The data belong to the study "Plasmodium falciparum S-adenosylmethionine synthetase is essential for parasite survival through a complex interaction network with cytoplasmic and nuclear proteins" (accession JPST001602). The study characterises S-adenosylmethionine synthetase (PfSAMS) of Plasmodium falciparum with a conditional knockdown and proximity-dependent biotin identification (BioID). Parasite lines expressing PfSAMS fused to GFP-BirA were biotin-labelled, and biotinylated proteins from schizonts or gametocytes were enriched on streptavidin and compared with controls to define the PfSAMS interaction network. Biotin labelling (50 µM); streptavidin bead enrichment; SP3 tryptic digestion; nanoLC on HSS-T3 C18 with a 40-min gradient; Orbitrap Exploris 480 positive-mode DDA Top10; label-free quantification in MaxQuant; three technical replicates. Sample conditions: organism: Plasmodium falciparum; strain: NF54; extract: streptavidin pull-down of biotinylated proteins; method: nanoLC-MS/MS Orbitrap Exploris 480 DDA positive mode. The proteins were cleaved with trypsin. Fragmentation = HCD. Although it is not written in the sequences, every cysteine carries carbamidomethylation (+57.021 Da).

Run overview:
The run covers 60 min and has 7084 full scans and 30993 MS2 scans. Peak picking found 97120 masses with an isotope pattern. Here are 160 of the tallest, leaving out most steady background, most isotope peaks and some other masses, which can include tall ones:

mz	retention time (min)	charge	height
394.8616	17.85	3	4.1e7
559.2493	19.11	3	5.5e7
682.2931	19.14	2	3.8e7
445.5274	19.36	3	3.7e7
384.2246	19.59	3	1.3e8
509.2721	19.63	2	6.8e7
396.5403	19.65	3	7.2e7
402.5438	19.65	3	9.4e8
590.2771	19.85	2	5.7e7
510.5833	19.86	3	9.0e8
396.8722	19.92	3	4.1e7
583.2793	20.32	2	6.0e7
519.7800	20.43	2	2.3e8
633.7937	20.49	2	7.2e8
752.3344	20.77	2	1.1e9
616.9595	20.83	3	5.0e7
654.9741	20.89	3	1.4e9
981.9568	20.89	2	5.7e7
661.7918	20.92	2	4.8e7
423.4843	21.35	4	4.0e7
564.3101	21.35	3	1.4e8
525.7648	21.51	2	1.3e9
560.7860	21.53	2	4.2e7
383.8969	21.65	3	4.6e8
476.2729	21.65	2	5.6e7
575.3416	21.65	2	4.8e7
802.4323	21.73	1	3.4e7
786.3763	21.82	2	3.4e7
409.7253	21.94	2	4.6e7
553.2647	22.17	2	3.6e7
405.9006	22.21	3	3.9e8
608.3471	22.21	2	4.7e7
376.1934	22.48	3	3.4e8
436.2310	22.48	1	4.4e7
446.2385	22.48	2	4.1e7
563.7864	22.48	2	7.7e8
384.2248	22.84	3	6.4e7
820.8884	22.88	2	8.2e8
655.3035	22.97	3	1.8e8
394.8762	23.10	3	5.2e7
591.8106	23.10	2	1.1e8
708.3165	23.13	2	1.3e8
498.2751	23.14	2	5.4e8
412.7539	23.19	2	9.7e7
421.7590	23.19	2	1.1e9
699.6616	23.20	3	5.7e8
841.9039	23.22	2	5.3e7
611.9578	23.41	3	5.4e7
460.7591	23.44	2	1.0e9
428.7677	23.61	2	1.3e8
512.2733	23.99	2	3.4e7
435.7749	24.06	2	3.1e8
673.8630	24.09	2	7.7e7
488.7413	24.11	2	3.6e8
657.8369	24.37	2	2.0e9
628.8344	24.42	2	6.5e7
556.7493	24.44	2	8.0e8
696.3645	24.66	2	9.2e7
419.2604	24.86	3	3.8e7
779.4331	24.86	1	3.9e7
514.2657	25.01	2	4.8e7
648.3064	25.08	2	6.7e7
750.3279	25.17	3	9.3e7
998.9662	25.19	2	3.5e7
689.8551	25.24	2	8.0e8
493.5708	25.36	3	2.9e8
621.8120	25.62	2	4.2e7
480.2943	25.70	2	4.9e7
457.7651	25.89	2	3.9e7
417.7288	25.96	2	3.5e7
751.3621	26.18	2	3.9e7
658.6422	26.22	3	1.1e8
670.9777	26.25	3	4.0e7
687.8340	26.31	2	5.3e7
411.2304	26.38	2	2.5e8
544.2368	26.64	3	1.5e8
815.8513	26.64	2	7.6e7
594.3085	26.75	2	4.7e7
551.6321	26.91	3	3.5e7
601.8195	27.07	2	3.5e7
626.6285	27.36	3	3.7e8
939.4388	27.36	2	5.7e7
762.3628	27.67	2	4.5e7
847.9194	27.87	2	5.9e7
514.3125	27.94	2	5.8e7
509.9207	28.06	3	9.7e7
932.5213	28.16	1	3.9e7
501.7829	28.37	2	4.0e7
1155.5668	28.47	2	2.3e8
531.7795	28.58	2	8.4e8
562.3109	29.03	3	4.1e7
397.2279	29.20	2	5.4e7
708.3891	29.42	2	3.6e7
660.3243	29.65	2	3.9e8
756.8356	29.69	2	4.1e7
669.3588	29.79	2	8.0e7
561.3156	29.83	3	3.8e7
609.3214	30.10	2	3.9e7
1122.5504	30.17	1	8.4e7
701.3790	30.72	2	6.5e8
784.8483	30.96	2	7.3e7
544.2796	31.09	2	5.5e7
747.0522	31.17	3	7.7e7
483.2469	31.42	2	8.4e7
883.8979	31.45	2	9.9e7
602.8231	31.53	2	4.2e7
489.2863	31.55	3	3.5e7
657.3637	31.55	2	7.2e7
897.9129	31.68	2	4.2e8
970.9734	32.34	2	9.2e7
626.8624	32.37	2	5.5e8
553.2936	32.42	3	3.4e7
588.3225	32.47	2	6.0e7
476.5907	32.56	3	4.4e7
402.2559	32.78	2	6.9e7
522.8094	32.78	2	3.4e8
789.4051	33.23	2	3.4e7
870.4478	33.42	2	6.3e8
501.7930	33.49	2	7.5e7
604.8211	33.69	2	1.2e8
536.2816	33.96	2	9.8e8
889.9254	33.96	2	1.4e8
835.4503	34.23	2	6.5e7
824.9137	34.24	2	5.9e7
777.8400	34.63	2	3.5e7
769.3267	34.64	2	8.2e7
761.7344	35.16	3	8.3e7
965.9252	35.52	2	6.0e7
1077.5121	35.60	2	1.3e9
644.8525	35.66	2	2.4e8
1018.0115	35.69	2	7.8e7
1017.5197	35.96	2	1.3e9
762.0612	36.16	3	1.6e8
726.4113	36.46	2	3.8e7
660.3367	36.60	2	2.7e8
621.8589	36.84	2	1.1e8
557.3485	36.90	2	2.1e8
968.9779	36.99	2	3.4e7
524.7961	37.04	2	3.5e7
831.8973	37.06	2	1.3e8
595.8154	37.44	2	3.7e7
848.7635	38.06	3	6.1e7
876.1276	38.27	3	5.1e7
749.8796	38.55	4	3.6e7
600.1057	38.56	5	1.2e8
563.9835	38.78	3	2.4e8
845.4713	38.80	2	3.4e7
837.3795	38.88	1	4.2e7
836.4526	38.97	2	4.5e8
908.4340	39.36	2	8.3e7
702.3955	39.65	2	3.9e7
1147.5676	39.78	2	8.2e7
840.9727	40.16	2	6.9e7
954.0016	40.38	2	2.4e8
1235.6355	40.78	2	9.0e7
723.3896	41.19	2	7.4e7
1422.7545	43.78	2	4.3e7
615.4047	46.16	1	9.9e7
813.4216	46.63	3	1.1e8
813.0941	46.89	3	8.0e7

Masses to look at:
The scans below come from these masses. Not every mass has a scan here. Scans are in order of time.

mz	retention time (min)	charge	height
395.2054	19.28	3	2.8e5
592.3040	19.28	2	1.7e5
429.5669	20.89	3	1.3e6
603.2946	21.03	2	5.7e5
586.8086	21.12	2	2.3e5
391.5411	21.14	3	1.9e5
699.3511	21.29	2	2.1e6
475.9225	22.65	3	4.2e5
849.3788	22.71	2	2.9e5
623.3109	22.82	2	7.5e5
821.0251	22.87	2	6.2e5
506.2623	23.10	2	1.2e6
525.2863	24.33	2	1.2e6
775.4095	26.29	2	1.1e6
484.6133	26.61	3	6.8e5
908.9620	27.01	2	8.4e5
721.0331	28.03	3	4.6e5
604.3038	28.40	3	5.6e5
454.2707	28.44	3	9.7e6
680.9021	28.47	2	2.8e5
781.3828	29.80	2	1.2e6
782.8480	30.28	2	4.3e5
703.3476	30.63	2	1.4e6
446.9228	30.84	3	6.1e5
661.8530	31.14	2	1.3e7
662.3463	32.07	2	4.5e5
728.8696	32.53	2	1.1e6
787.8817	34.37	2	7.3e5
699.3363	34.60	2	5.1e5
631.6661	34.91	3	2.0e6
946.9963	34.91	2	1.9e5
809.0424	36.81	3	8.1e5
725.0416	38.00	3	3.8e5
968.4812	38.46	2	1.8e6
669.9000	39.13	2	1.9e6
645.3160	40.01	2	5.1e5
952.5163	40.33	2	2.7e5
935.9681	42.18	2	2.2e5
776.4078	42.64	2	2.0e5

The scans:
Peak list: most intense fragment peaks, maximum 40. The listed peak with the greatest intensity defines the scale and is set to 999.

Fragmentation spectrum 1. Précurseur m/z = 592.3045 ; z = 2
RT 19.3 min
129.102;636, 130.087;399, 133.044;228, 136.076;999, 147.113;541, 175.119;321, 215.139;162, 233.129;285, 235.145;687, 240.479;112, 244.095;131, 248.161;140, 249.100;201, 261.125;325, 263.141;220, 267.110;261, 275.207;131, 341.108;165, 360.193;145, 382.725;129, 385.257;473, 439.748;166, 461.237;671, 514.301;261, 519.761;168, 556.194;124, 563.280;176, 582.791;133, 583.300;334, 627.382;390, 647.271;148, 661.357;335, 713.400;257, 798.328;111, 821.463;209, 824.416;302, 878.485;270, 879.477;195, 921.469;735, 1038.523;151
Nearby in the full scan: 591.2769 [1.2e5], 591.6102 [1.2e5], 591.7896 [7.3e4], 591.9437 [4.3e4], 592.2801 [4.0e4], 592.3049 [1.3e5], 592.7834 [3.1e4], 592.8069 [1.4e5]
Matched peaks: {"y_1+": 147.113, "y_2+": 275.207, "y_6+": 661.357, "y_7+": 824.416, "y_8+": 921.469, "y_8++": 461.237, "b_2+": 263.141, "b_3+": 360.193, "y_1-H2O+": 129.102, "y_1-NH3+": 130.087, "a_2+": 235.145, "p-H2O++": 583.300, "PY-CO internal": 233.129, "PY internal": 261.125, "PYVGDD internal": 647.271, "immonium Y": 136.076}
Top candidate: YVPYVGDDKK
Match confidence: secure, 99%
Other possibilities: none
Probably mixed in: GSCGGHLEPLR (2+, m/z 591.79): y_1+ 175.119, y_3+ 385.257, y_4+ 514.301, b_6+ 556.194, y_5+ 627.382, y_7+ 821.463, y_8+ 878.485, y_9+ 1038.523

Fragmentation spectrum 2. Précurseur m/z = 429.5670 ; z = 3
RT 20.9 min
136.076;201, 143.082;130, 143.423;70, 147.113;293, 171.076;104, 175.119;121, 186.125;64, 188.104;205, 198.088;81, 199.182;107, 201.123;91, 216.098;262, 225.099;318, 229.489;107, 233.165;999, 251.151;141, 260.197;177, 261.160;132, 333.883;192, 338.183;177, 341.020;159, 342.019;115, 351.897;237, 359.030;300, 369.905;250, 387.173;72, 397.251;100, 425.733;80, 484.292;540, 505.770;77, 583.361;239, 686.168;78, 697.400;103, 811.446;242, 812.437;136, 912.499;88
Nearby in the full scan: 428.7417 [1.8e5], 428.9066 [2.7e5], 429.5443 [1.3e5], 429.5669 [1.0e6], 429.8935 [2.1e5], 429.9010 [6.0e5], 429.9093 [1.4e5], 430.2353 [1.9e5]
Matched peaks: {"y_1+": 147.113, "y_2+": 260.197, "y_3+": 397.251, "y_4+": 484.292, "y_5+": 583.361, "y_6+": 697.400, "y_7+": 811.446, "y_8+": 912.499, "b_2+": 261.160, "a_2+": 233.165, "NT-CO internal": 188.104, "NT-H2O internal": 198.088, "NT internal": 216.098, "SH internal": 225.099, "HL internal": 251.151, "SHL internal": 338.183}
Top candidate: FINTNNVSHLK
Match confidence: secure, 99%
Other possibilities: none

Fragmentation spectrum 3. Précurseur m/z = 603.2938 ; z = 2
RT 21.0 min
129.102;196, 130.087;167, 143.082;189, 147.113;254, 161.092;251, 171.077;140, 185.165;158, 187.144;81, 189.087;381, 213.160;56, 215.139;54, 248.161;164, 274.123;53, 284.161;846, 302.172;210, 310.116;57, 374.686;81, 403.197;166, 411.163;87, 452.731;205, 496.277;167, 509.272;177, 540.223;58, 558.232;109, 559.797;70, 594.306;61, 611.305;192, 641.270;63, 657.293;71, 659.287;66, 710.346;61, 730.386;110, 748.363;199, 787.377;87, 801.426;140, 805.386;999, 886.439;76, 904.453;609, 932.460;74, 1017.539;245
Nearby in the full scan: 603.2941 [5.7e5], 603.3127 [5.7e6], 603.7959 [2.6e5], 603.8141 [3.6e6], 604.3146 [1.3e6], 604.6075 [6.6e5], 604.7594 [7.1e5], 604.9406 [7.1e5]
Matched peaks: {"y_7+": 730.386, "y_8+": 801.426, "y_9+": 932.460, "b_2+": 143.082, "b_3+": 274.123, "b_7-H2O+": 657.293}
Top candidate: AAMMAAQDVAAR
Match confidence: favoured, 80%
Other possibilities: another sequence or form, outside chance, 20%

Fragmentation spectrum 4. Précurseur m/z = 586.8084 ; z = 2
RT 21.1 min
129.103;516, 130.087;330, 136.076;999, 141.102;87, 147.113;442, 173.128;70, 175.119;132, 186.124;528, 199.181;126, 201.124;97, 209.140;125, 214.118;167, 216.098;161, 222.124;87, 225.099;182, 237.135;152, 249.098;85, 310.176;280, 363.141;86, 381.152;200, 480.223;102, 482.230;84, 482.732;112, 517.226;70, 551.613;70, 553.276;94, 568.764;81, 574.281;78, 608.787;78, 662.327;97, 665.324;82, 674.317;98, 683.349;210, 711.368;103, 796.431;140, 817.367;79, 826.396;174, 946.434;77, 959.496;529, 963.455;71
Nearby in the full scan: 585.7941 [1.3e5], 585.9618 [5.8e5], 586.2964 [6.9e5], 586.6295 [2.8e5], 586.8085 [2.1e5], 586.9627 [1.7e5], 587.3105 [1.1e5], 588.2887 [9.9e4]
Matched peaks: {"y_1+": 175.119, "y_5+": 683.349, "y_6+": 796.431, "y_7+": 959.496, "b_2+": 214.118, "a_2+": 186.124, "immonium Y": 136.076}
Top candidate: NVYIEEHIR
Match confidence: secure, 98%
Other possibilities: none
Probably mixed in: NEHVISLHDTSNVYK (3+, m/z 585.96): y_1+ 147.113, y_2+ 310.176, b_3+ 381.152, b_4+ 480.223, y_6+ 711.368, y_7+ 826.396, y_8+ 963.455

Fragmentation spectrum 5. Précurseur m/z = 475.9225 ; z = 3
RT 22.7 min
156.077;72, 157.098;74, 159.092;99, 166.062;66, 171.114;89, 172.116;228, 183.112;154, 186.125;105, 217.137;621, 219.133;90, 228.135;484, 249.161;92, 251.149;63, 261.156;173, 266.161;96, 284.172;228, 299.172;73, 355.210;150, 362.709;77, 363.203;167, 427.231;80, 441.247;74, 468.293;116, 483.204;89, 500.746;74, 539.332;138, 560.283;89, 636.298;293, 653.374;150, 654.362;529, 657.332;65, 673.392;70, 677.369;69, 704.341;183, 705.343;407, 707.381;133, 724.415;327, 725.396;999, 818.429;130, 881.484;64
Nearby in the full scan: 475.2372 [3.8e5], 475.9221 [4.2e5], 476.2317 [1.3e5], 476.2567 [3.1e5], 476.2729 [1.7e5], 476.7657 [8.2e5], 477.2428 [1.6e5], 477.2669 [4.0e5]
Matched peaks: {"y_5+": 636.298, "y_8++": 500.746, "b_2+": 228.135, "b_6+": 677.369}
Top candidate: INVVHNIPYNDK
Match confidence: probable, 90%
Other possibilities: none

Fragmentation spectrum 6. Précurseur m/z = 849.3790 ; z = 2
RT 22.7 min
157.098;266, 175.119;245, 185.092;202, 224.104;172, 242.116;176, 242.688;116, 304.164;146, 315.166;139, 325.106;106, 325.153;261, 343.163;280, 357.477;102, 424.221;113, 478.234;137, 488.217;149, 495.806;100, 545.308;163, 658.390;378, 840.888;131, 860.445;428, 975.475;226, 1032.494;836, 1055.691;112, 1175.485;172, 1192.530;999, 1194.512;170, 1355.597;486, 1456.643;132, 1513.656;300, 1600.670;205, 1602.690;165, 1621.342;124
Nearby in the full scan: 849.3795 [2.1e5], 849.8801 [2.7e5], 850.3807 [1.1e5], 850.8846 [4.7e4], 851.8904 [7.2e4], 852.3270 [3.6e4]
Matched peaks: {"y_1+": 175.119, "y_2+": 304.164, "y_4+": 545.308, "y_5+": 658.390, "y_7+": 860.445, "y_8+": 975.475, "y_9+": 1032.494, "y_10+": 1192.530, "y_11+": 1355.597, "y_12+": 1456.643, "y_13+": 1513.656, "y_14+": 1600.670, "b_2+": 185.092, "b_3+": 242.116, "b_4+": 343.163, "y_10-NH3+": 1175.485, "b_3-H2O+": 224.104, "b_4-H2O+": 325.153, "b_5-H2O+": 488.217, "a_2+": 157.098, "a_4+": 315.166}
Top candidate: PSGTYCGDSDLQLER
Match confidence: secure, 99%
Other possibilities: none

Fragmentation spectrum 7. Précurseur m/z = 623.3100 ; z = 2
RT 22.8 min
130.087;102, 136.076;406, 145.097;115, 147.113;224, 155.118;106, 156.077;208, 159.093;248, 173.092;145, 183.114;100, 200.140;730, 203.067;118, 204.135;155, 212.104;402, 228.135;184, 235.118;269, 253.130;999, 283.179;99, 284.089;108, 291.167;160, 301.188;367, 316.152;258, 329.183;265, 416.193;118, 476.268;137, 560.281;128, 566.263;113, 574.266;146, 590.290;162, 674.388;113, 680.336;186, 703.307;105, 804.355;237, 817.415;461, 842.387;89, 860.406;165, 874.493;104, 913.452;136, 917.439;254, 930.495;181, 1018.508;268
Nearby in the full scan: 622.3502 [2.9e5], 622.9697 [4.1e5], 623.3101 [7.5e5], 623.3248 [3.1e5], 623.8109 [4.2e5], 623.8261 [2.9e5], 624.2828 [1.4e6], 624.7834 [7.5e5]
Matched peaks: {"y_1+": 156.077, "y_2+": 253.130, "y_3+": 416.193, "y_5+": 574.266, "y_6+": 703.307, "y_7+": 804.355, "y_8+": 917.439, "b_2+": 173.092, "b_4+": 329.183, "y_2-H2O+": 235.118, "b_3-H2O+": 212.104, "a_2+": 145.097, "a_4+": 301.188, "immonium Y": 136.076}
Top candidate: ATGVITEASYPH
Match confidence: secure, 99%
Other possibilities: none

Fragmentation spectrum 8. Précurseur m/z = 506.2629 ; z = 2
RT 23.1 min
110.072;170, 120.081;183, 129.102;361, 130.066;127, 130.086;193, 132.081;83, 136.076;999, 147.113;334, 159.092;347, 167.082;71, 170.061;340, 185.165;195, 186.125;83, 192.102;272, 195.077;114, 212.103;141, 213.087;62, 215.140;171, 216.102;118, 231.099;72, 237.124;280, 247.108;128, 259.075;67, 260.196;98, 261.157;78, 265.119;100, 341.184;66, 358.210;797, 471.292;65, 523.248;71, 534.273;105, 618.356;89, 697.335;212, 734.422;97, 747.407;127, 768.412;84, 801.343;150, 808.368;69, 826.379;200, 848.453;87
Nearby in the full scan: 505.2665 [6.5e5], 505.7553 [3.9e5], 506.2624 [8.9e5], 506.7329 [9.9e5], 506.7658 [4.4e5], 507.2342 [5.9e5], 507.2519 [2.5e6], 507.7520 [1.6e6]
Matched peaks: {"y_1+": 147.113, "y_2+": 261.157, "y_3+": 358.210, "y_4+": 471.292, "y_6+": 747.407, "y_7+": 848.453, "b_2+": 265.119, "y_1-H2O+": 129.102, "y_1-NH3+": 130.086, "y_3-NH3+": 341.184, "b_2-H2O+": 247.108, "a_2+": 237.124, "PN internal": 212.103, "TE-H2O internal": 213.087, "TE internal": 231.099, "immonium F": 120.081, "immonium Y": 136.076}
Top candidate: YTEFIPNK
Match confidence: secure, 99%
Other possibilities: none

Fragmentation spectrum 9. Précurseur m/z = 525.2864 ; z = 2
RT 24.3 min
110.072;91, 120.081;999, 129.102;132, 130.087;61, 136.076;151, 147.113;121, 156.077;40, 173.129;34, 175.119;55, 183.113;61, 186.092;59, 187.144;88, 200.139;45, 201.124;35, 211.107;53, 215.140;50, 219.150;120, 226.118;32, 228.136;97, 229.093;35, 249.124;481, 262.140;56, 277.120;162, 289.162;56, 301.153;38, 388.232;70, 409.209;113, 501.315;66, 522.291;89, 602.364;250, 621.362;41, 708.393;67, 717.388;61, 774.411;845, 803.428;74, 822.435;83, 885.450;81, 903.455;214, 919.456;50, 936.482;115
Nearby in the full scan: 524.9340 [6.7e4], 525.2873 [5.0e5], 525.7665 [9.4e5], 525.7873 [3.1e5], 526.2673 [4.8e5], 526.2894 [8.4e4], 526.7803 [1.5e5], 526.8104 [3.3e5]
Matched peaks: {"y_1+": 147.113, "y_2+": 262.140, "y_3+": 409.209, "y_4+": 522.291, "y_5+": 621.362, "y_6+": 708.393, "y_7+": 822.435, "y_8+": 936.482, "b_2+": 228.136, "b_8+": 903.455, "y_1-H2O+": 129.102, "y_1-NH3+": 130.087, "y_8-NH3+": 919.456, "b_2-NH3+": 211.107, "b_8-H2O+": 885.450, "a_2+": 200.139, "NN internal": 229.093, "NSV internal": 301.153, "immonium F": 120.081}
Top candidate: INNSVIFDK
Match confidence: secure, 99%
Other possibilities: none
Probably mixed in: FEGDTLVNR (2+, m/z 525.77): y_1+ 175.119, b_2+ 277.120, y_2+ 289.162, y_3+ 388.232, y_4+ 501.315, y_5+ 602.364, y_6+ 717.388, y_7+ 774.411

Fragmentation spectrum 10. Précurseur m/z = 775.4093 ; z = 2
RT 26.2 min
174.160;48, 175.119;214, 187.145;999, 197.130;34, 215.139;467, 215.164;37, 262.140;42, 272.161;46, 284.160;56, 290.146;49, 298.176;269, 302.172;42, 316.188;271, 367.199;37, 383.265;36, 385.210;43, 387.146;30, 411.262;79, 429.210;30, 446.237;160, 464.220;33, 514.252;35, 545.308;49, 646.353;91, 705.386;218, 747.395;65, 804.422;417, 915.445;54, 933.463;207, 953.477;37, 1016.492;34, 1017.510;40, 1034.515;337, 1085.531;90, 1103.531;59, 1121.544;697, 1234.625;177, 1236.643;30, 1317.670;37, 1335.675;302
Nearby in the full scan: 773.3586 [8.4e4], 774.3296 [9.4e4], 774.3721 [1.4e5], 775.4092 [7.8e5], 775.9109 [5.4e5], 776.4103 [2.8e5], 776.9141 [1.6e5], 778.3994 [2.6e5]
Matched peaks: {"y_1+": 175.119, "y_2+": 290.146, "y_4+": 446.237, "y_5+": 545.308, "y_6+": 646.353, "y_7+": 747.395, "y_8+": 804.422, "y_9+": 933.463, "y_10+": 1034.515, "y_11+": 1121.544, "y_12+": 1234.625, "y_13+": 1335.675, "b_2+": 215.139, "b_3+": 316.188, "y_4-NH3+": 429.210, "y_11-H2O+": 1103.531, "y_13-H2O+": 1317.670, "b_2-H2O+": 197.130, "b_3-H2O+": 298.176, "b_4-H2O+": 411.262, "a_2+": 187.145, "TLS-H2O internal": 284.160, "TLS internal": 302.172}
Top candidate: TITLSTEGTTVGVDR
Match confidence: secure, 99%
Other possibilities: none

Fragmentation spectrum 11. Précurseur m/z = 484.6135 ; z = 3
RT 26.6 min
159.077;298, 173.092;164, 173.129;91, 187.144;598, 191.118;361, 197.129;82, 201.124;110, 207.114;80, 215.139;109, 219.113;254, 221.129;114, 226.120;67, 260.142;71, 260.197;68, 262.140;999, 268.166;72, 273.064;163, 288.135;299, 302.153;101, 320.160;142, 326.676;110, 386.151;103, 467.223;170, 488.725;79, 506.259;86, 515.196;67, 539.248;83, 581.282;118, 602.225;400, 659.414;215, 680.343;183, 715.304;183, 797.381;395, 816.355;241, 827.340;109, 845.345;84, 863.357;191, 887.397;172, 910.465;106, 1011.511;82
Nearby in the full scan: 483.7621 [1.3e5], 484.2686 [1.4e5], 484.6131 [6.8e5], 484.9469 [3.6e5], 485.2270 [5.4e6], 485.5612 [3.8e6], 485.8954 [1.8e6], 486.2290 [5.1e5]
Matched peaks: {"y_2+": 260.197, "y_6+": 659.414, "b_2+": 201.124, "b_4+": 467.223, "b_6+": 680.343, "a_2+": 173.129}
Top candidate: ISEHNVITAVQLK
Match confidence: probable, 90%
Other possibilities: none

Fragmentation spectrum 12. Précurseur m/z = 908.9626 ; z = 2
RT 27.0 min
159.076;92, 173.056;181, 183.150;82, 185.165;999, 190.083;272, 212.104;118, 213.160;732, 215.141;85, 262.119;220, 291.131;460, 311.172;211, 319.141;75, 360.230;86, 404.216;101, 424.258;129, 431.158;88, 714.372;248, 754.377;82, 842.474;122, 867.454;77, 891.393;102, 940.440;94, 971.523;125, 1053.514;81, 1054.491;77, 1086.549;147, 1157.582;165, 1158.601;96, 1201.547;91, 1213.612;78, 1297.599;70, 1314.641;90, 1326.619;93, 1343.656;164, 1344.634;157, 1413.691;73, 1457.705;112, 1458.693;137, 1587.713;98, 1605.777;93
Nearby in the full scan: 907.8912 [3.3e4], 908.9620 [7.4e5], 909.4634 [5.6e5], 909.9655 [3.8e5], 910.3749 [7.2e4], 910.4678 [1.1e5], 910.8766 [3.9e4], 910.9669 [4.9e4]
Matched peaks: {"y_2+": 190.083, "y_3+": 291.131, "y_4+": 404.216, "y_7+": 714.372, "y_8+": 842.474, "y_9+": 971.523, "y_10+": 1086.549, "y_11+": 1157.582, "y_13+": 1343.656, "y_14+": 1457.705, "b_2+": 213.160, "b_3+": 360.230, "b_12+": 1314.641, "b_13+": 1413.691, "y_2-NH3+": 173.056, "y_13-NH3+": 1326.619, "y_15-NH3+": 1587.713, "b_12-NH3+": 1297.599, "a_2+": 185.165, "TG internal": 159.076, "PN internal": 212.104, "IT internal": 215.141, "FN internal": 262.119, "PNV internal": 311.172, "FNG internal": 319.141, "PNVI internal": 424.258}
Top candidate: IVFNGEADEKPNVITGN
Match confidence: secure, 99%
Other possibilities: none

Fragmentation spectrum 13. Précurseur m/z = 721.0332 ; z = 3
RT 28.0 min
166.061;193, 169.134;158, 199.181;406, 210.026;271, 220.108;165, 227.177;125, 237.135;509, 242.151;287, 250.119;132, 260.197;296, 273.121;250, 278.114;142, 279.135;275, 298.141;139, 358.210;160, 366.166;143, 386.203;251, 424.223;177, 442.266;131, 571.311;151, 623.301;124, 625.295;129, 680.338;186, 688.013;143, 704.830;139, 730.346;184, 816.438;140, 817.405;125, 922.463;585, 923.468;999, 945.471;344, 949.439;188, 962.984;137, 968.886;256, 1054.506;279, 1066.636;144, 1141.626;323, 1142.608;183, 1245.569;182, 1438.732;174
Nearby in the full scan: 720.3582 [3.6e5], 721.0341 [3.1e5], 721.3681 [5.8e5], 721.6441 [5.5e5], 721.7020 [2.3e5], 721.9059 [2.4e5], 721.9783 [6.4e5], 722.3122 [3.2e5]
Matched peaks: {"y_2+": 260.197, "y_7+": 816.438, "y_10+": 1141.626, "y_10++": 571.311, "y_13+": 1438.732, "y_17++": 962.984, "y_18+++": 688.013, "b_2+": 237.135, "b_8+": 949.439, "b_13++": 730.346, "PEA internal": 298.141, "PEAPVE internal": 623.301}
Top candidate: VHNDEKPEAPVENVVEDLK
Match confidence: probable, 90%
Other possibilities: none
Probably mixed in: GTNLMPSIGYGSNK (2+, m/z 719.86): b_3+ 273.121, b_4+ 386.203, y_6+ 625.295, y_9+ 922.463

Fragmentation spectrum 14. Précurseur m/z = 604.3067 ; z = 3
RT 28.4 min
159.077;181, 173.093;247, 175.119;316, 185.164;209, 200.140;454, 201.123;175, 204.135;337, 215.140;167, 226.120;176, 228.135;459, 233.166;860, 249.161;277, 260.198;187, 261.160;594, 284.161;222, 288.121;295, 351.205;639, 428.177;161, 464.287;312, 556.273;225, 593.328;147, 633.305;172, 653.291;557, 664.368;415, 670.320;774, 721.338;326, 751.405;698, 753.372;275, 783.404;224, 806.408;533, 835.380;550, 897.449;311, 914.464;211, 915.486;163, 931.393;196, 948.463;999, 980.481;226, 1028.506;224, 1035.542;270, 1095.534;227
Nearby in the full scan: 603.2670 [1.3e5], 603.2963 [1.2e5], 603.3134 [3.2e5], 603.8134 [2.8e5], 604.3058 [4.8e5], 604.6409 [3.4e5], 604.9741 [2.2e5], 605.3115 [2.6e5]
Matched peaks: {"y_2+": 204.135, "y_3+": 351.205, "y_4+": 464.287, "y_5+": 593.328, "y_6+": 664.368, "y_7+": 751.405, "y_8+": 914.464, "y_9+": 1028.506, "b_5+": 556.273, "b_6+": 670.320, "b_7+": 783.404, "b_8+": 897.449, "b_2-NH3+": 226.120, "b_6-NH3+": 653.291, "SAE internal": 288.121, "NPTD internal": 428.177}
Top candidate: KNPTDNINYSAEIFGK
Match confidence: secure, 99%
Other possibilities: none

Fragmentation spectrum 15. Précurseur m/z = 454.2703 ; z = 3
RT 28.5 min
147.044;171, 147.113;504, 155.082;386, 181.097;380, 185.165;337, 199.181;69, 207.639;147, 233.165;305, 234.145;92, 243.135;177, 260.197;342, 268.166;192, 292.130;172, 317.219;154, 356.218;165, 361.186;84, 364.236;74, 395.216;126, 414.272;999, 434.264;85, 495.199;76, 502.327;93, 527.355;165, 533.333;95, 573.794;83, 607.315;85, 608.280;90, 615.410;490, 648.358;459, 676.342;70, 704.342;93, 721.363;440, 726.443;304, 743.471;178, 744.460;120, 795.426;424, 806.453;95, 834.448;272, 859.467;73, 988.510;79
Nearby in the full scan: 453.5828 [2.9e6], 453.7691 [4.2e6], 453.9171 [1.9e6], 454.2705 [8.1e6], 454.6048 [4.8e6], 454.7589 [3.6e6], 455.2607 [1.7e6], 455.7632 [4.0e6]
Matched peaks: {"y_1+": 147.113, "y_2+": 260.197, "y_3+": 317.219, "y_4+": 414.272, "y_4++": 207.639, "y_5+": 527.355, "b_3+": 364.236, "b_5+": 607.315, "b_6+": 721.363, "b_6++": 361.186, "b_7+": 834.448, "b_6-NH3+": 704.342, "a_2+": 199.181, "a_7+": 806.453, "IPG internal": 268.166, "HNEN internal": 495.199}
Top candidate: LLHNENIIPGIK
Match confidence: secure, 99%
Other possibilities: none

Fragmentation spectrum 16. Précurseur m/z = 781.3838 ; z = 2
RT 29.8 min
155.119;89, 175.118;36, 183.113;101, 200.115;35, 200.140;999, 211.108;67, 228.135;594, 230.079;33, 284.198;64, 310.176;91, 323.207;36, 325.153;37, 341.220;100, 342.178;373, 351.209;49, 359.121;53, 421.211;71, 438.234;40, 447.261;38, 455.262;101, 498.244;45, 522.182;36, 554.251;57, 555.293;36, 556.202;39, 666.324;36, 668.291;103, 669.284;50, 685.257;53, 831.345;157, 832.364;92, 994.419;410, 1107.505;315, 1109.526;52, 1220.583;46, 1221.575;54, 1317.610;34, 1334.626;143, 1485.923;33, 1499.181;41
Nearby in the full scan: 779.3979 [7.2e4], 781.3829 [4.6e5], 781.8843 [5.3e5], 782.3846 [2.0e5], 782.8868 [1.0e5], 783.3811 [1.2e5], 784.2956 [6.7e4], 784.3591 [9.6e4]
Matched peaks: {"y_2+": 310.176, "y_4+": 554.251, "y_5+": 668.291, "y_6+": 831.345, "y_7+": 994.419, "y_8+": 1107.505, "y_9+": 1220.583, "y_10+": 1334.626, "b_2+": 228.135, "b_3+": 342.178, "b_4+": 455.262, "y_3-H2O+": 421.211, "y_10-NH3+": 1317.610, "b_2-NH3+": 211.108, "b_3-NH3+": 325.153, "b_4-NH3+": 438.234, "a_2+": 200.140, "ND internal": 230.079, "INI internal": 341.220, "NDE internal": 359.121, "YNDE internal": 522.182, "YYND internal": 556.202, "y_9+ iso1": 1221.575}
Top candidate: NINIIYYNDEYK
Match confidence: secure, 99%
Other possibilities: none

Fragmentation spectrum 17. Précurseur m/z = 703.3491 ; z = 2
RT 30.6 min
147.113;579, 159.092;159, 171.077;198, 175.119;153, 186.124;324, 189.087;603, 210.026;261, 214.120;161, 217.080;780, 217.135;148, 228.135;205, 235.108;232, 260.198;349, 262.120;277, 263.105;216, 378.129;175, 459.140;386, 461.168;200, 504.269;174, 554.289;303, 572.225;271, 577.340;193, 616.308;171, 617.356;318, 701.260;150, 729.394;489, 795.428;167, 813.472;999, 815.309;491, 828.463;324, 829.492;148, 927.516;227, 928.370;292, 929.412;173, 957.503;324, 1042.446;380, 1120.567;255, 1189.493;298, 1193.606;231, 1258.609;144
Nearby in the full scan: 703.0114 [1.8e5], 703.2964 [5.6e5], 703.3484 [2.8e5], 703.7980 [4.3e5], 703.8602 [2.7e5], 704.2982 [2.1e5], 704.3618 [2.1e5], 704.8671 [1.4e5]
Matched peaks: {"y_1+": 147.113, "y_2+": 260.198, "y_4+": 504.269, "y_5+": 617.356, "y_7+": 813.472, "y_8+": 927.516, "y_11+": 1258.609, "b_2+": 263.105, "b_3+": 378.129, "b_4-H2O+": 461.168, "a_2+": 235.108}
Top candidate: FDDTNPVLEDIK
Match confidence: secure, 99%
Other possibilities: none

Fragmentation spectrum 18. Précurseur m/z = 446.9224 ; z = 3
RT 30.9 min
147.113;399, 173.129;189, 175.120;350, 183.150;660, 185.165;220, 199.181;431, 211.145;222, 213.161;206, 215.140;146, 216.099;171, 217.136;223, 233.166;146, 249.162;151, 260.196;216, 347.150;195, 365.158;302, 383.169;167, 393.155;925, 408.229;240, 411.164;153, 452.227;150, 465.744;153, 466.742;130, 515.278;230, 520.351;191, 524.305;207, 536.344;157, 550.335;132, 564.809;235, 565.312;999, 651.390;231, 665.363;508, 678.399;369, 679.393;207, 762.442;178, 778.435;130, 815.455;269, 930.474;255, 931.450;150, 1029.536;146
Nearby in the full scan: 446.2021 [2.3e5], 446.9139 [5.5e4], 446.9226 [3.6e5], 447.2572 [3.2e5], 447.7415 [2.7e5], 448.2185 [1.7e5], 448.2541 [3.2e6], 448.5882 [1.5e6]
Matched peaks: {"y_1+": 175.120, "y_3+": 452.227, "y_4+": 565.312, "y_5+": 678.399, "y_6+": 815.455, "y_6++": 408.229, "y_7+": 930.474, "y_7++": 465.744, "y_8+": 1029.536, "y_8++": 515.278, "y_9++": 564.809, "b_2+": 211.145, "b_5+": 524.305, "a_2+": 183.150, "LV-CO internal": 185.165, "LV internal": 213.161}
Top candidate: PLVVDHILNYR
Match confidence: secure, 99%
Other possibilities: none

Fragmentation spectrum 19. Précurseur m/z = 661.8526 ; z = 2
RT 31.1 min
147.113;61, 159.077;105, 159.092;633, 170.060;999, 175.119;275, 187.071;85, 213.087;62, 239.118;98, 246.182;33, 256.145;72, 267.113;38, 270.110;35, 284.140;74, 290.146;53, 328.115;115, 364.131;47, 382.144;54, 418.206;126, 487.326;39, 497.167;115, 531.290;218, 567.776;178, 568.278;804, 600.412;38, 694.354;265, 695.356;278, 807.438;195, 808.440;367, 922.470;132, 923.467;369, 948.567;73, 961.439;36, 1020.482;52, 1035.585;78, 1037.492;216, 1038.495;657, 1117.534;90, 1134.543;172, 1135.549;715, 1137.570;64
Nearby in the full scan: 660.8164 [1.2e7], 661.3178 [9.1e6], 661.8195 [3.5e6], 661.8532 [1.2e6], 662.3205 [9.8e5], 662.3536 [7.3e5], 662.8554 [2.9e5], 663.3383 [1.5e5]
Matched peaks: {"y_1+": 147.113, "y_2+": 246.182, "y_4+": 487.326, "y_5+": 600.412, "y_8+": 948.567, "y_9+": 1035.585, "b_2+": 187.071, "b_3-H2O+": 270.110, "a_2+": 159.077}
Top candidate: DATSSNFIQIVK
Match confidence: probable, 90%
Other possibilities: none
Probably mixed in: WPNDLYLQDR (2+, m/z 660.32): y_1+ 175.119, b_2+ 284.140, y_2+ 290.146, y_3+ 418.206, y_4+ 531.290, y_5+ 694.354, y_6+ 807.438, y_7+ 922.470

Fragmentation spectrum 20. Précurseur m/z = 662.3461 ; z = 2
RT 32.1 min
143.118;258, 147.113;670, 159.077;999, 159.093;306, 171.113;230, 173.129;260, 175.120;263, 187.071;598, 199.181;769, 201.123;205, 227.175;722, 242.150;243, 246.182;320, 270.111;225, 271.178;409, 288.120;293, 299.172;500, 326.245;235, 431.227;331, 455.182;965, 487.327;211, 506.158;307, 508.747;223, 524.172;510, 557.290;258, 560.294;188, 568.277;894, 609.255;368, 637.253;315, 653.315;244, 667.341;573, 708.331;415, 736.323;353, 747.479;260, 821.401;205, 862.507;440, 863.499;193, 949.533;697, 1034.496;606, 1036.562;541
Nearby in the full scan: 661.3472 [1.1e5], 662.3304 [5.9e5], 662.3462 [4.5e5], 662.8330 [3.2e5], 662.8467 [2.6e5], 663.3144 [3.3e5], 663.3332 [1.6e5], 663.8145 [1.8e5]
Relative to scan 19, this peptide measures about 0.99 Da heavier. Recurring here: scan 19's b_2+, y_1+, y_2+ and y_4+. Moved by the same mass: that scan's y_8+ to 949.533, y_9+ to 1036.562.
Matched peaks: {"y_1+": 147.113, "y_2+": 246.182, "y_4+": 487.327, "y_6+": 747.479, "y_7+": 862.507, "y_8+": 949.533, "y_9+": 1036.562, "b_2+": 187.071, "b_3+": 288.120, "b_3-H2O+": 270.111, "a_2+": 159.077}
Top candidate: DATSSN[+0.9840]FIQIVK
Match confidence: secure, 99%
Other possibilities: none

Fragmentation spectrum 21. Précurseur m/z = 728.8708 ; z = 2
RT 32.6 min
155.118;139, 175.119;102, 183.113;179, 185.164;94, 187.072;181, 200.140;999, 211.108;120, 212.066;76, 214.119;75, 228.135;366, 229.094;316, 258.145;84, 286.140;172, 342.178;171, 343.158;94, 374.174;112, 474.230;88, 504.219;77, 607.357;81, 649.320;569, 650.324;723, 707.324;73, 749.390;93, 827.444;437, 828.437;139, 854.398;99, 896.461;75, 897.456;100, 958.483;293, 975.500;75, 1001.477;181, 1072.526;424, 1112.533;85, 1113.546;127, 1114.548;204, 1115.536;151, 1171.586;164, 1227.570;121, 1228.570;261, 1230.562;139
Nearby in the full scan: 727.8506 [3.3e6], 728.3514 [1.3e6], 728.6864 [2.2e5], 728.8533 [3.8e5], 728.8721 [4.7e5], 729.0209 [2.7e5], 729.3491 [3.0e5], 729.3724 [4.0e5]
Matched peaks: {"y_1+": 175.119, "y_5+": 607.357, "y_7+": 827.444, "y_8+": 958.483, "y_9+": 1072.526, "y_10+": 1171.586, "b_2+": 187.072, "b_3+": 286.140, "a_3+": 258.145}
Top candidate: EGVVNMGYYGVLR
Match confidence: secure, 99%
Other possibilities: none

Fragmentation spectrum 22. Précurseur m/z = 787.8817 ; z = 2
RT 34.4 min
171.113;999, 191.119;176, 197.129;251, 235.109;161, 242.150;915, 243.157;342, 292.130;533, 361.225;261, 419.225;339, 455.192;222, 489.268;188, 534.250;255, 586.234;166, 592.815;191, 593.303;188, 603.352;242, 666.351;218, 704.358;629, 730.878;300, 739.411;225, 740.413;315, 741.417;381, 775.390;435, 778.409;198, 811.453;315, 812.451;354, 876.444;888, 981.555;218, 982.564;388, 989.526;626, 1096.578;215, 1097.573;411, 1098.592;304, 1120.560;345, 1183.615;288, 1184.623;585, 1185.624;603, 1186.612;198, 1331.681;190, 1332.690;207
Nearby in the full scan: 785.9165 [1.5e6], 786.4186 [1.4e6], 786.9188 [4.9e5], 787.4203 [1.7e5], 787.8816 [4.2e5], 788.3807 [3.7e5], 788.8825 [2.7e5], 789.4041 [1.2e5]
Matched peaks: {"y_4+": 419.225, "y_5+": 534.250, "y_7+": 704.358, "y_8+": 775.390, "y_9+": 876.444, "y_10+": 989.526, "y_11+": 1120.560, "b_3+": 292.130, "b_4+": 455.192, "b_5+": 586.234, "AGL internal": 242.150}
Top candidate: SGFYMLTAGLDGQSK
Match confidence: secure, 99%
Other possibilities: none

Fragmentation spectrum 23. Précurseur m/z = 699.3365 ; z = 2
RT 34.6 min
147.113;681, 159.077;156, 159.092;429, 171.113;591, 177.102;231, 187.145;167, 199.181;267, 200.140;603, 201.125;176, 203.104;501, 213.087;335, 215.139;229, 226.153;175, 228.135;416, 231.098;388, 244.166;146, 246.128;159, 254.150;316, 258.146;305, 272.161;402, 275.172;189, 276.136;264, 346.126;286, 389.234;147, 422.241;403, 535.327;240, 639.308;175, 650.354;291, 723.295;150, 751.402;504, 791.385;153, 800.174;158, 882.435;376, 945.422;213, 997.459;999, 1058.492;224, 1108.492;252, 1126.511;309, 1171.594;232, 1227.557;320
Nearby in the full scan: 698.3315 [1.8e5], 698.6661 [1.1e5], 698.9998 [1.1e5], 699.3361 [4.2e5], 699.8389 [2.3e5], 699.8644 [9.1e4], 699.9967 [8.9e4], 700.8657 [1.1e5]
Matched peaks: {"y_1+": 147.113, "y_2+": 275.172, "y_3+": 422.241, "y_4+": 535.327, "y_5+": 650.354, "y_6+": 751.402, "y_7+": 882.435, "y_8+": 997.459, "y_9+": 1126.511, "y_10+": 1227.557, "b_2+": 171.113, "b_3+": 272.161, "y_2-NH3+": 258.146, "y_9-H2O+": 1108.492, "b_3-H2O+": 254.150, "a_3+": 244.166, "LT-CO internal": 187.145, "TE-CO internal": 203.104, "TE-H2O internal": 213.087, "LT internal": 215.139, "TE internal": 231.098, "FQ internal": 276.136, "TED internal": 346.126}
Top candidate: GLTEDMTDLFQK
Match confidence: secure, 99%
Other possibilities: none

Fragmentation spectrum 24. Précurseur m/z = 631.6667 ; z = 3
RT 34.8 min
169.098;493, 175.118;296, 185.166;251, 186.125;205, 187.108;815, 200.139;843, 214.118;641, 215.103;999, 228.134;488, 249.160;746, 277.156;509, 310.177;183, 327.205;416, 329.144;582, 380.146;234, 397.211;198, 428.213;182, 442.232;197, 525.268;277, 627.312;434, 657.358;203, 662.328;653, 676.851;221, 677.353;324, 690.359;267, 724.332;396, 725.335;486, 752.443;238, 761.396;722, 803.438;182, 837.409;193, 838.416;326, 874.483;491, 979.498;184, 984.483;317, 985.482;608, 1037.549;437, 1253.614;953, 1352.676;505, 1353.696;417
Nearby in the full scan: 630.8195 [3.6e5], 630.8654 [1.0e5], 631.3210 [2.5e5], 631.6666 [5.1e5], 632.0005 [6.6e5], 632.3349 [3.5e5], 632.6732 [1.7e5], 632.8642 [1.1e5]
Matched peaks: {"y_2+": 310.177, "y_4+": 525.268, "y_5+": 662.328, "y_6+": 761.396, "y_7+": 874.483, "y_8+": 1037.549, "y_10+": 1253.614, "y_10++": 627.312, "y_11+": 1352.676, "y_11++": 676.851, "b_2+": 215.103, "b_4+": 428.213, "b_8-H2O+": 838.416, "a_2+": 187.108, "VN-CO internal": 186.125, "NI-CO internal": 200.139, "VN internal": 214.118, "NI internal": 228.134, "YI-CO internal": 249.160, "YI internal": 277.156, "VNI internal": 327.205, "DVN internal": 329.144, "SEY internal": 380.146, "DVNI internal": 442.232, "y_11++ iso1": 677.353}
Top candidate: VDVNIVSEYIVHNTYK
Match confidence: secure, 99%
Other possibilities: none

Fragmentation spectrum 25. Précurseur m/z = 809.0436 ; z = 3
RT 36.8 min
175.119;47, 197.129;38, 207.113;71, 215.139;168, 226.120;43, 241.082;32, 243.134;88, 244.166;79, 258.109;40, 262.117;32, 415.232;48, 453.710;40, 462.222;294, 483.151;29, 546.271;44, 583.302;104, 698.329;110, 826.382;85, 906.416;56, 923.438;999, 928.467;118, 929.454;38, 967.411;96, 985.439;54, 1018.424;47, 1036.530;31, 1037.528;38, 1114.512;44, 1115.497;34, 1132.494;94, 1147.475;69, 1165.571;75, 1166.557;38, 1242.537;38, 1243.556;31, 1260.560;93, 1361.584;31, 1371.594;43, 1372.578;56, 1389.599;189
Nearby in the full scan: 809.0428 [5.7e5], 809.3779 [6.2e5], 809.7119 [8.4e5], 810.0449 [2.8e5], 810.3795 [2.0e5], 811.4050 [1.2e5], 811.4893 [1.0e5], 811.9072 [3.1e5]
Matched peaks: {"y_1+": 175.119, "y_4+": 583.302, "y_5+": 698.329, "y_6+": 826.382, "y_7+": 923.438, "y_7++": 462.222, "y_8+": 1036.530, "y_9+": 1165.571, "b_2+": 243.134, "b_8+": 985.439, "b_9+": 1132.494, "b_10+": 1260.560, "b_11+": 1389.599, "y_7-NH3+": 906.416, "y_7-NH3++": 453.710, "b_8-H2O+": 967.411, "b_10-H2O+": 1242.537, "b_11-H2O+": 1371.594, "b_11-NH3+": 1372.578, "a_2+": 215.139, "PQ internal": 226.120, "QE internal": 258.109, "DHDD internal": 483.151, "y_8+ iso1": 1037.528}
Top candidate: EIFIDHDDFQEIPQDNFFR
Match confidence: secure, 99%
Other possibilities: none

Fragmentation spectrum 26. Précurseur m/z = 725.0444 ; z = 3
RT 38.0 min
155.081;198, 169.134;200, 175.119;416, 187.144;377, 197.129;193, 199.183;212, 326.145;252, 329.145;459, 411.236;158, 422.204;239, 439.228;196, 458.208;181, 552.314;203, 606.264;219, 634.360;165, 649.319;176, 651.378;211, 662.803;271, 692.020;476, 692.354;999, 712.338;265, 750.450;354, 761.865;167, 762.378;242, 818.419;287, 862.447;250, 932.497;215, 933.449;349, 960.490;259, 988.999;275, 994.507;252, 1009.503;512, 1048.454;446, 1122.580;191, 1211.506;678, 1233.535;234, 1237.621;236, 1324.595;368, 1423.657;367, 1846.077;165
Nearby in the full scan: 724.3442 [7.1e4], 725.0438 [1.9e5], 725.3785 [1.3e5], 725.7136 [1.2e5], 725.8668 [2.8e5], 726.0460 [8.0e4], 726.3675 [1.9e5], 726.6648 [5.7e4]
Matched peaks: {"y_1+": 175.119, "y_8+": 1048.454, "y_9+": 1211.506, "y_9++": 606.264, "y_10+": 1324.595, "y_10++": 662.803, "y_11+": 1423.657, "y_11++": 712.338, "y_12++": 761.865, "y_13++": 818.419, "y_16++": 960.490, "y_17++": 988.999, "y_18+++": 692.020, "b_2+": 197.129, "b_7+": 651.378, "b_8+": 750.450, "y_7-H2O++": 458.208, "b_7-NH3+": 634.360, "a_2+": 169.134, "PG internal": 155.081, "PGGN internal": 326.145, "PGGNI internal": 439.228, "PGGNIL internal": 552.314, "y_18+++ iso1": 692.354}
Top candidate: VPGGNILVVLYDEEKEQDR
Match confidence: secure, 99%
Other possibilities: none
Probably mixed in: VNDIFNVEEIMK (2+, m/z 725.87): b_3+ 329.145, y_5+ 649.319, y_8+ 1009.503, y_9+ 1122.580

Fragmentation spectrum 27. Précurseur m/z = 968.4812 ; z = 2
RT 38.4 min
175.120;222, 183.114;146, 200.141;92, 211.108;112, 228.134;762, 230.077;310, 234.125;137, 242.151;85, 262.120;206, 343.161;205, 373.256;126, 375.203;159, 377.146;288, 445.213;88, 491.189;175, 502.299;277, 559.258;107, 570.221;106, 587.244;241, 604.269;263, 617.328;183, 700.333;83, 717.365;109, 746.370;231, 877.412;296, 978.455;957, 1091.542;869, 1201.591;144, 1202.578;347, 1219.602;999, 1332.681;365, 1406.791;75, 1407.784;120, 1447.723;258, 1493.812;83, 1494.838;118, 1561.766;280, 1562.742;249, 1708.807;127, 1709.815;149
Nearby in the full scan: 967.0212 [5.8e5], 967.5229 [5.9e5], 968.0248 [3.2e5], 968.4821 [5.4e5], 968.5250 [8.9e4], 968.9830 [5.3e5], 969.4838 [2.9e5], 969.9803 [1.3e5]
Matched peaks: {"y_1+": 175.120, "y_3+": 373.256, "y_4+": 502.299, "y_5+": 617.328, "y_6+": 746.370, "y_7+": 877.412, "y_8+": 978.455, "y_9+": 1091.542, "y_10+": 1219.602, "y_11+": 1332.681, "y_12+": 1447.723, "y_13+": 1561.766, "y_14+": 1708.807, "b_2+": 228.134, "b_3+": 375.203, "b_5+": 604.269, "b_6+": 717.365, "y_10-H2O+": 1201.591, "y_10-NH3+": 1202.578, "b_2-NH3+": 211.108, "b_5-NH3+": 587.244, "b_6-NH3+": 700.333, "a_2+": 200.141, "ND internal": 230.077, "NF-CO internal": 234.125, "IQ internal": 242.151, "NF internal": 262.120, "NDI internal": 343.161, "FND internal": 377.146, "NFND internal": 491.189, "y_14+ iso1": 1709.815}
Top candidate: INFNDIQLTMEDEVVR
Match confidence: secure, 99%
Other possibilities: none

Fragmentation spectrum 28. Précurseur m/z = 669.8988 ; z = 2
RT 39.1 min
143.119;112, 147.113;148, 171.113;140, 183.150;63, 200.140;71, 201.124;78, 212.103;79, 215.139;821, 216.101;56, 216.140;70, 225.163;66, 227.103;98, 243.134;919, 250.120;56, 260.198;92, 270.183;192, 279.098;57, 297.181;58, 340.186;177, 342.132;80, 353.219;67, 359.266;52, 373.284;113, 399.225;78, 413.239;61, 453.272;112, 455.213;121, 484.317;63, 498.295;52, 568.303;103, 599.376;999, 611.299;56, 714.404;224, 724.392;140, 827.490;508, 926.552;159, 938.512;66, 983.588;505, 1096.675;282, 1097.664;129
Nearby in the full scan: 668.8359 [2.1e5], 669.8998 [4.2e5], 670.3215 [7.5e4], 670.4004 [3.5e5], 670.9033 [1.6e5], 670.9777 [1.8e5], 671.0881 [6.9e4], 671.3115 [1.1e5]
Matched peaks: {"y_1+": 147.113, "y_2+": 260.198, "y_3+": 373.284, "y_5+": 599.376, "y_6+": 714.404, "y_7+": 827.490, "y_8+": 926.552, "y_9+": 983.588, "y_10+": 1096.675, "b_2+": 243.134, "b_4+": 413.239, "y_4-H2O+": 484.317, "a_2+": 215.139, "LG-CO internal": 143.119, "LG internal": 171.113, "PE internal": 227.103, "LGV internal": 270.183, "PEI internal": 340.186, "DPE internal": 342.132, "ELGV internal": 399.225, "PEII internal": 453.272, "LDPE internal": 455.213, "a_2+ iso1": 216.140}
Top candidate: LELGVLDPEIIK
Match confidence: secure, 99%
Other possibilities: none

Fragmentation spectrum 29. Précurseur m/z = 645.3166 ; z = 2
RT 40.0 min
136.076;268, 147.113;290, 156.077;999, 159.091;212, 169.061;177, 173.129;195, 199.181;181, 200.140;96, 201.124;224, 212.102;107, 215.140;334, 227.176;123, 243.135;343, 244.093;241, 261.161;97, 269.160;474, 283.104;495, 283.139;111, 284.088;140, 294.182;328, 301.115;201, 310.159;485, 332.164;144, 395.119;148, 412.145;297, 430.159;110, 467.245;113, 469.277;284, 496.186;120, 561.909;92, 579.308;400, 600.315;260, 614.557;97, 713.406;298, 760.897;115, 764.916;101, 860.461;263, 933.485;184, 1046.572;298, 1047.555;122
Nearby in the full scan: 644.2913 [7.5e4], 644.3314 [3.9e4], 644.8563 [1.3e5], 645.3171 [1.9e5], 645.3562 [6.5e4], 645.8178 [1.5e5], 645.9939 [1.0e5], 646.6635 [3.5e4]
Matched peaks: {"y_1+": 156.077, "y_2+": 269.160, "y_4+": 469.277, "y_5+": 600.315, "y_6+": 713.406, "y_7+": 860.461, "b_3+": 301.115, "b_4+": 430.159, "b_2-H2O+": 169.061, "b_3-H2O+": 283.104, "b_3-NH3+": 284.088, "b_4-H2O+": 412.145, "SI-CO internal": 173.129, "IL-CO internal": 199.181, "SI internal": 201.124, "IL internal": 227.176, "NE internal": 244.093, "FL internal": 261.161, "LMS internal": 332.164}
Top candidate: EGNEFLMSILH
Match confidence: secure, 99%
Other possibilities: none

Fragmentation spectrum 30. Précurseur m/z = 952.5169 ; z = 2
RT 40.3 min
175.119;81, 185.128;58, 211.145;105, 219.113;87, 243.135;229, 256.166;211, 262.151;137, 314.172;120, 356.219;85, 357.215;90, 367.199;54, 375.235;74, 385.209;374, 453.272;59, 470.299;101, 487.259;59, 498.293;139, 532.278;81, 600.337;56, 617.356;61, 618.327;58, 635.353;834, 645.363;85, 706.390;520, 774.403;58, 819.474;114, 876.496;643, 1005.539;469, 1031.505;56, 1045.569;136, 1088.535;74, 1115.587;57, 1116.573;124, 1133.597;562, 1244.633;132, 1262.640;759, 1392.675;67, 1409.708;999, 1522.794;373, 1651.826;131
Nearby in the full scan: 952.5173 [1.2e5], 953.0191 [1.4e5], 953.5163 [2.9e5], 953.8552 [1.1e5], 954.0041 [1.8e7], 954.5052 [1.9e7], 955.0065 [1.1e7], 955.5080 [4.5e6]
Matched peaks: {"y_9+": 1045.569, "b_2+": 219.113, "y_3-NH3+": 357.215}
Top candidate: AFLPSIETPGFIQENLK
Match confidence: uncertain, 45%
Other possibilities: IPLSRFQYHLASCRR, outside chance, 15%; another sequence or form, uncertain, 40%

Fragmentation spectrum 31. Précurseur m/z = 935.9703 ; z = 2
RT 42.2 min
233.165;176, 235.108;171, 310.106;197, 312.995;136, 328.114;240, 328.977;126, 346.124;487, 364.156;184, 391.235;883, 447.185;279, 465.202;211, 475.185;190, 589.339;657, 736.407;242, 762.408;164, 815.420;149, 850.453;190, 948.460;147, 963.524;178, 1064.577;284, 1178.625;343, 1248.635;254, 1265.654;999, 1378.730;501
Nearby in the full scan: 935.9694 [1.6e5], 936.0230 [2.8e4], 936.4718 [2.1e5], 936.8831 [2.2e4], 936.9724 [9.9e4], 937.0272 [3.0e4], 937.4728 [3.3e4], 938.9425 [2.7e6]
Matched peaks: {"y_3+": 391.235, "y_5+": 589.339, "y_6+": 736.407, "y_7+": 850.453, "y_8+": 963.524, "y_9+": 1064.577, "y_10+": 1178.625, "y_11+": 1265.654, "y_12+": 1378.730, "b_3+": 346.124, "y_11-NH3+": 1248.635, "b_3-H2O+": 328.114, "b_4-H2O+": 475.185}
Top candidate: ETDFLSNTLNFPTPFK
Match confidence: secure, 99%
Other possibilities: none

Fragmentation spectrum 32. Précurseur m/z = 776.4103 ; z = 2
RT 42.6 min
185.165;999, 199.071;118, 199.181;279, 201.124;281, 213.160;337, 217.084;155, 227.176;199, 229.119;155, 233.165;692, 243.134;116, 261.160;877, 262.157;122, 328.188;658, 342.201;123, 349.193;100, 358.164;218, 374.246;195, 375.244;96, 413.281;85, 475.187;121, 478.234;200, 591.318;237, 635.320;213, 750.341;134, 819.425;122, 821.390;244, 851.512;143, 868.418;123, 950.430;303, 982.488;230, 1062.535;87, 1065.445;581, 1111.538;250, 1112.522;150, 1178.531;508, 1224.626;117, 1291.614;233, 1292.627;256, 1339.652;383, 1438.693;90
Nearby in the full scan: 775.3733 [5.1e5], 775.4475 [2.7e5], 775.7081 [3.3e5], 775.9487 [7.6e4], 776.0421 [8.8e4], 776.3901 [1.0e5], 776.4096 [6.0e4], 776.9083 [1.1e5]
Matched peaks: {"y_3+": 349.193, "y_4+": 478.234, "y_5+": 591.318, "y_7+": 819.425, "y_8+": 982.488, "y_9+": 1111.538, "y_10+": 1224.626, "y_11+": 1339.652, "y_12+": 1438.693, "b_2+": 213.160, "b_3+": 328.188, "a_2+": 185.165, "DLI internal": 342.201, "DLE internal": 358.164}
Top candidate: LVDLEYDLIEAMK
Match confidence: probable, 90%
Other possibilities: none
Probably mixed in: LFILDEADEMLSR (2+, m/z 776.39): b_2+ 261.160, b_3+ 374.246, y_5+ 635.320, y_8+ 950.430, y_10+ 1178.531, y_11+ 1291.614

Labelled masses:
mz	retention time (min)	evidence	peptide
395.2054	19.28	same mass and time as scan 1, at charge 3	YVPYVGDDKK
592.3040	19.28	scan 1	YVPYVGDDKK
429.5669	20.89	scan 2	FINTNNVSHLK
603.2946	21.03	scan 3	AAMMAAQDVAAR (uncertain)
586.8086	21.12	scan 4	NVYIEEHIR
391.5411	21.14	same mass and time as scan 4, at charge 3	NVYIEEHIR
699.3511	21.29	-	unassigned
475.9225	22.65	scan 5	INVVHNIPYNDK
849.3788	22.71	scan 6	PSGTYCGDSDLQLER
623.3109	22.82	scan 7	ATGVITEASYPH
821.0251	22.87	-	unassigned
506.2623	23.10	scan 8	YTEFIPNK
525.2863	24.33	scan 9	INNSVIFDK
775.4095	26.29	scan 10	TITLSTEGTTVGVDR
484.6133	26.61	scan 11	ISEHNVITAVQLK
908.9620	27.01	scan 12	IVFNGEADEKPNVITGN
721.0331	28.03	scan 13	VHNDEKPEAPVENVVEDLK
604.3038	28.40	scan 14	KNPTDNINYSAEIFGK
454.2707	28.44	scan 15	LLHNENIIPGIK
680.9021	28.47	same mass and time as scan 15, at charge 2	LLHNENIIPGIK
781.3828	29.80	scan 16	NINIIYYNDEYK
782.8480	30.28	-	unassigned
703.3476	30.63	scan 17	FDDTNPVLEDIK
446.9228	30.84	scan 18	PLVVDHILNYR
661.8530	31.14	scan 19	DATSSNFIQIVK
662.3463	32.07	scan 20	DATSSN[+0.9840]FIQIVK
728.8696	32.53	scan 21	EGVVNMGYYGVLR
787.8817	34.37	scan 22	SGFYMLTAGLDGQSK
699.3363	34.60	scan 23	GLTEDMTDLFQK
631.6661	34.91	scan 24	VDVNIVSEYIVHNTYK
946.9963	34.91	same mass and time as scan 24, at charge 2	VDVNIVSEYIVHNTYK
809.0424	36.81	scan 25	EIFIDHDDFQEIPQDNFFR
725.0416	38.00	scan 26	VPGGNILVVLYDEEKEQDR
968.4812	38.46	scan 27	INFNDIQLTMEDEVVR
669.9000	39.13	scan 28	LELGVLDPEIIK
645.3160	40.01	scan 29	EGNEFLMSILH
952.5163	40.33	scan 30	AFLPSIETPGFIQENLK (only a guess)
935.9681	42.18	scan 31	ETDFLSNTLNFPTPFK
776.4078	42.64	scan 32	LVDLEYDLIEAMK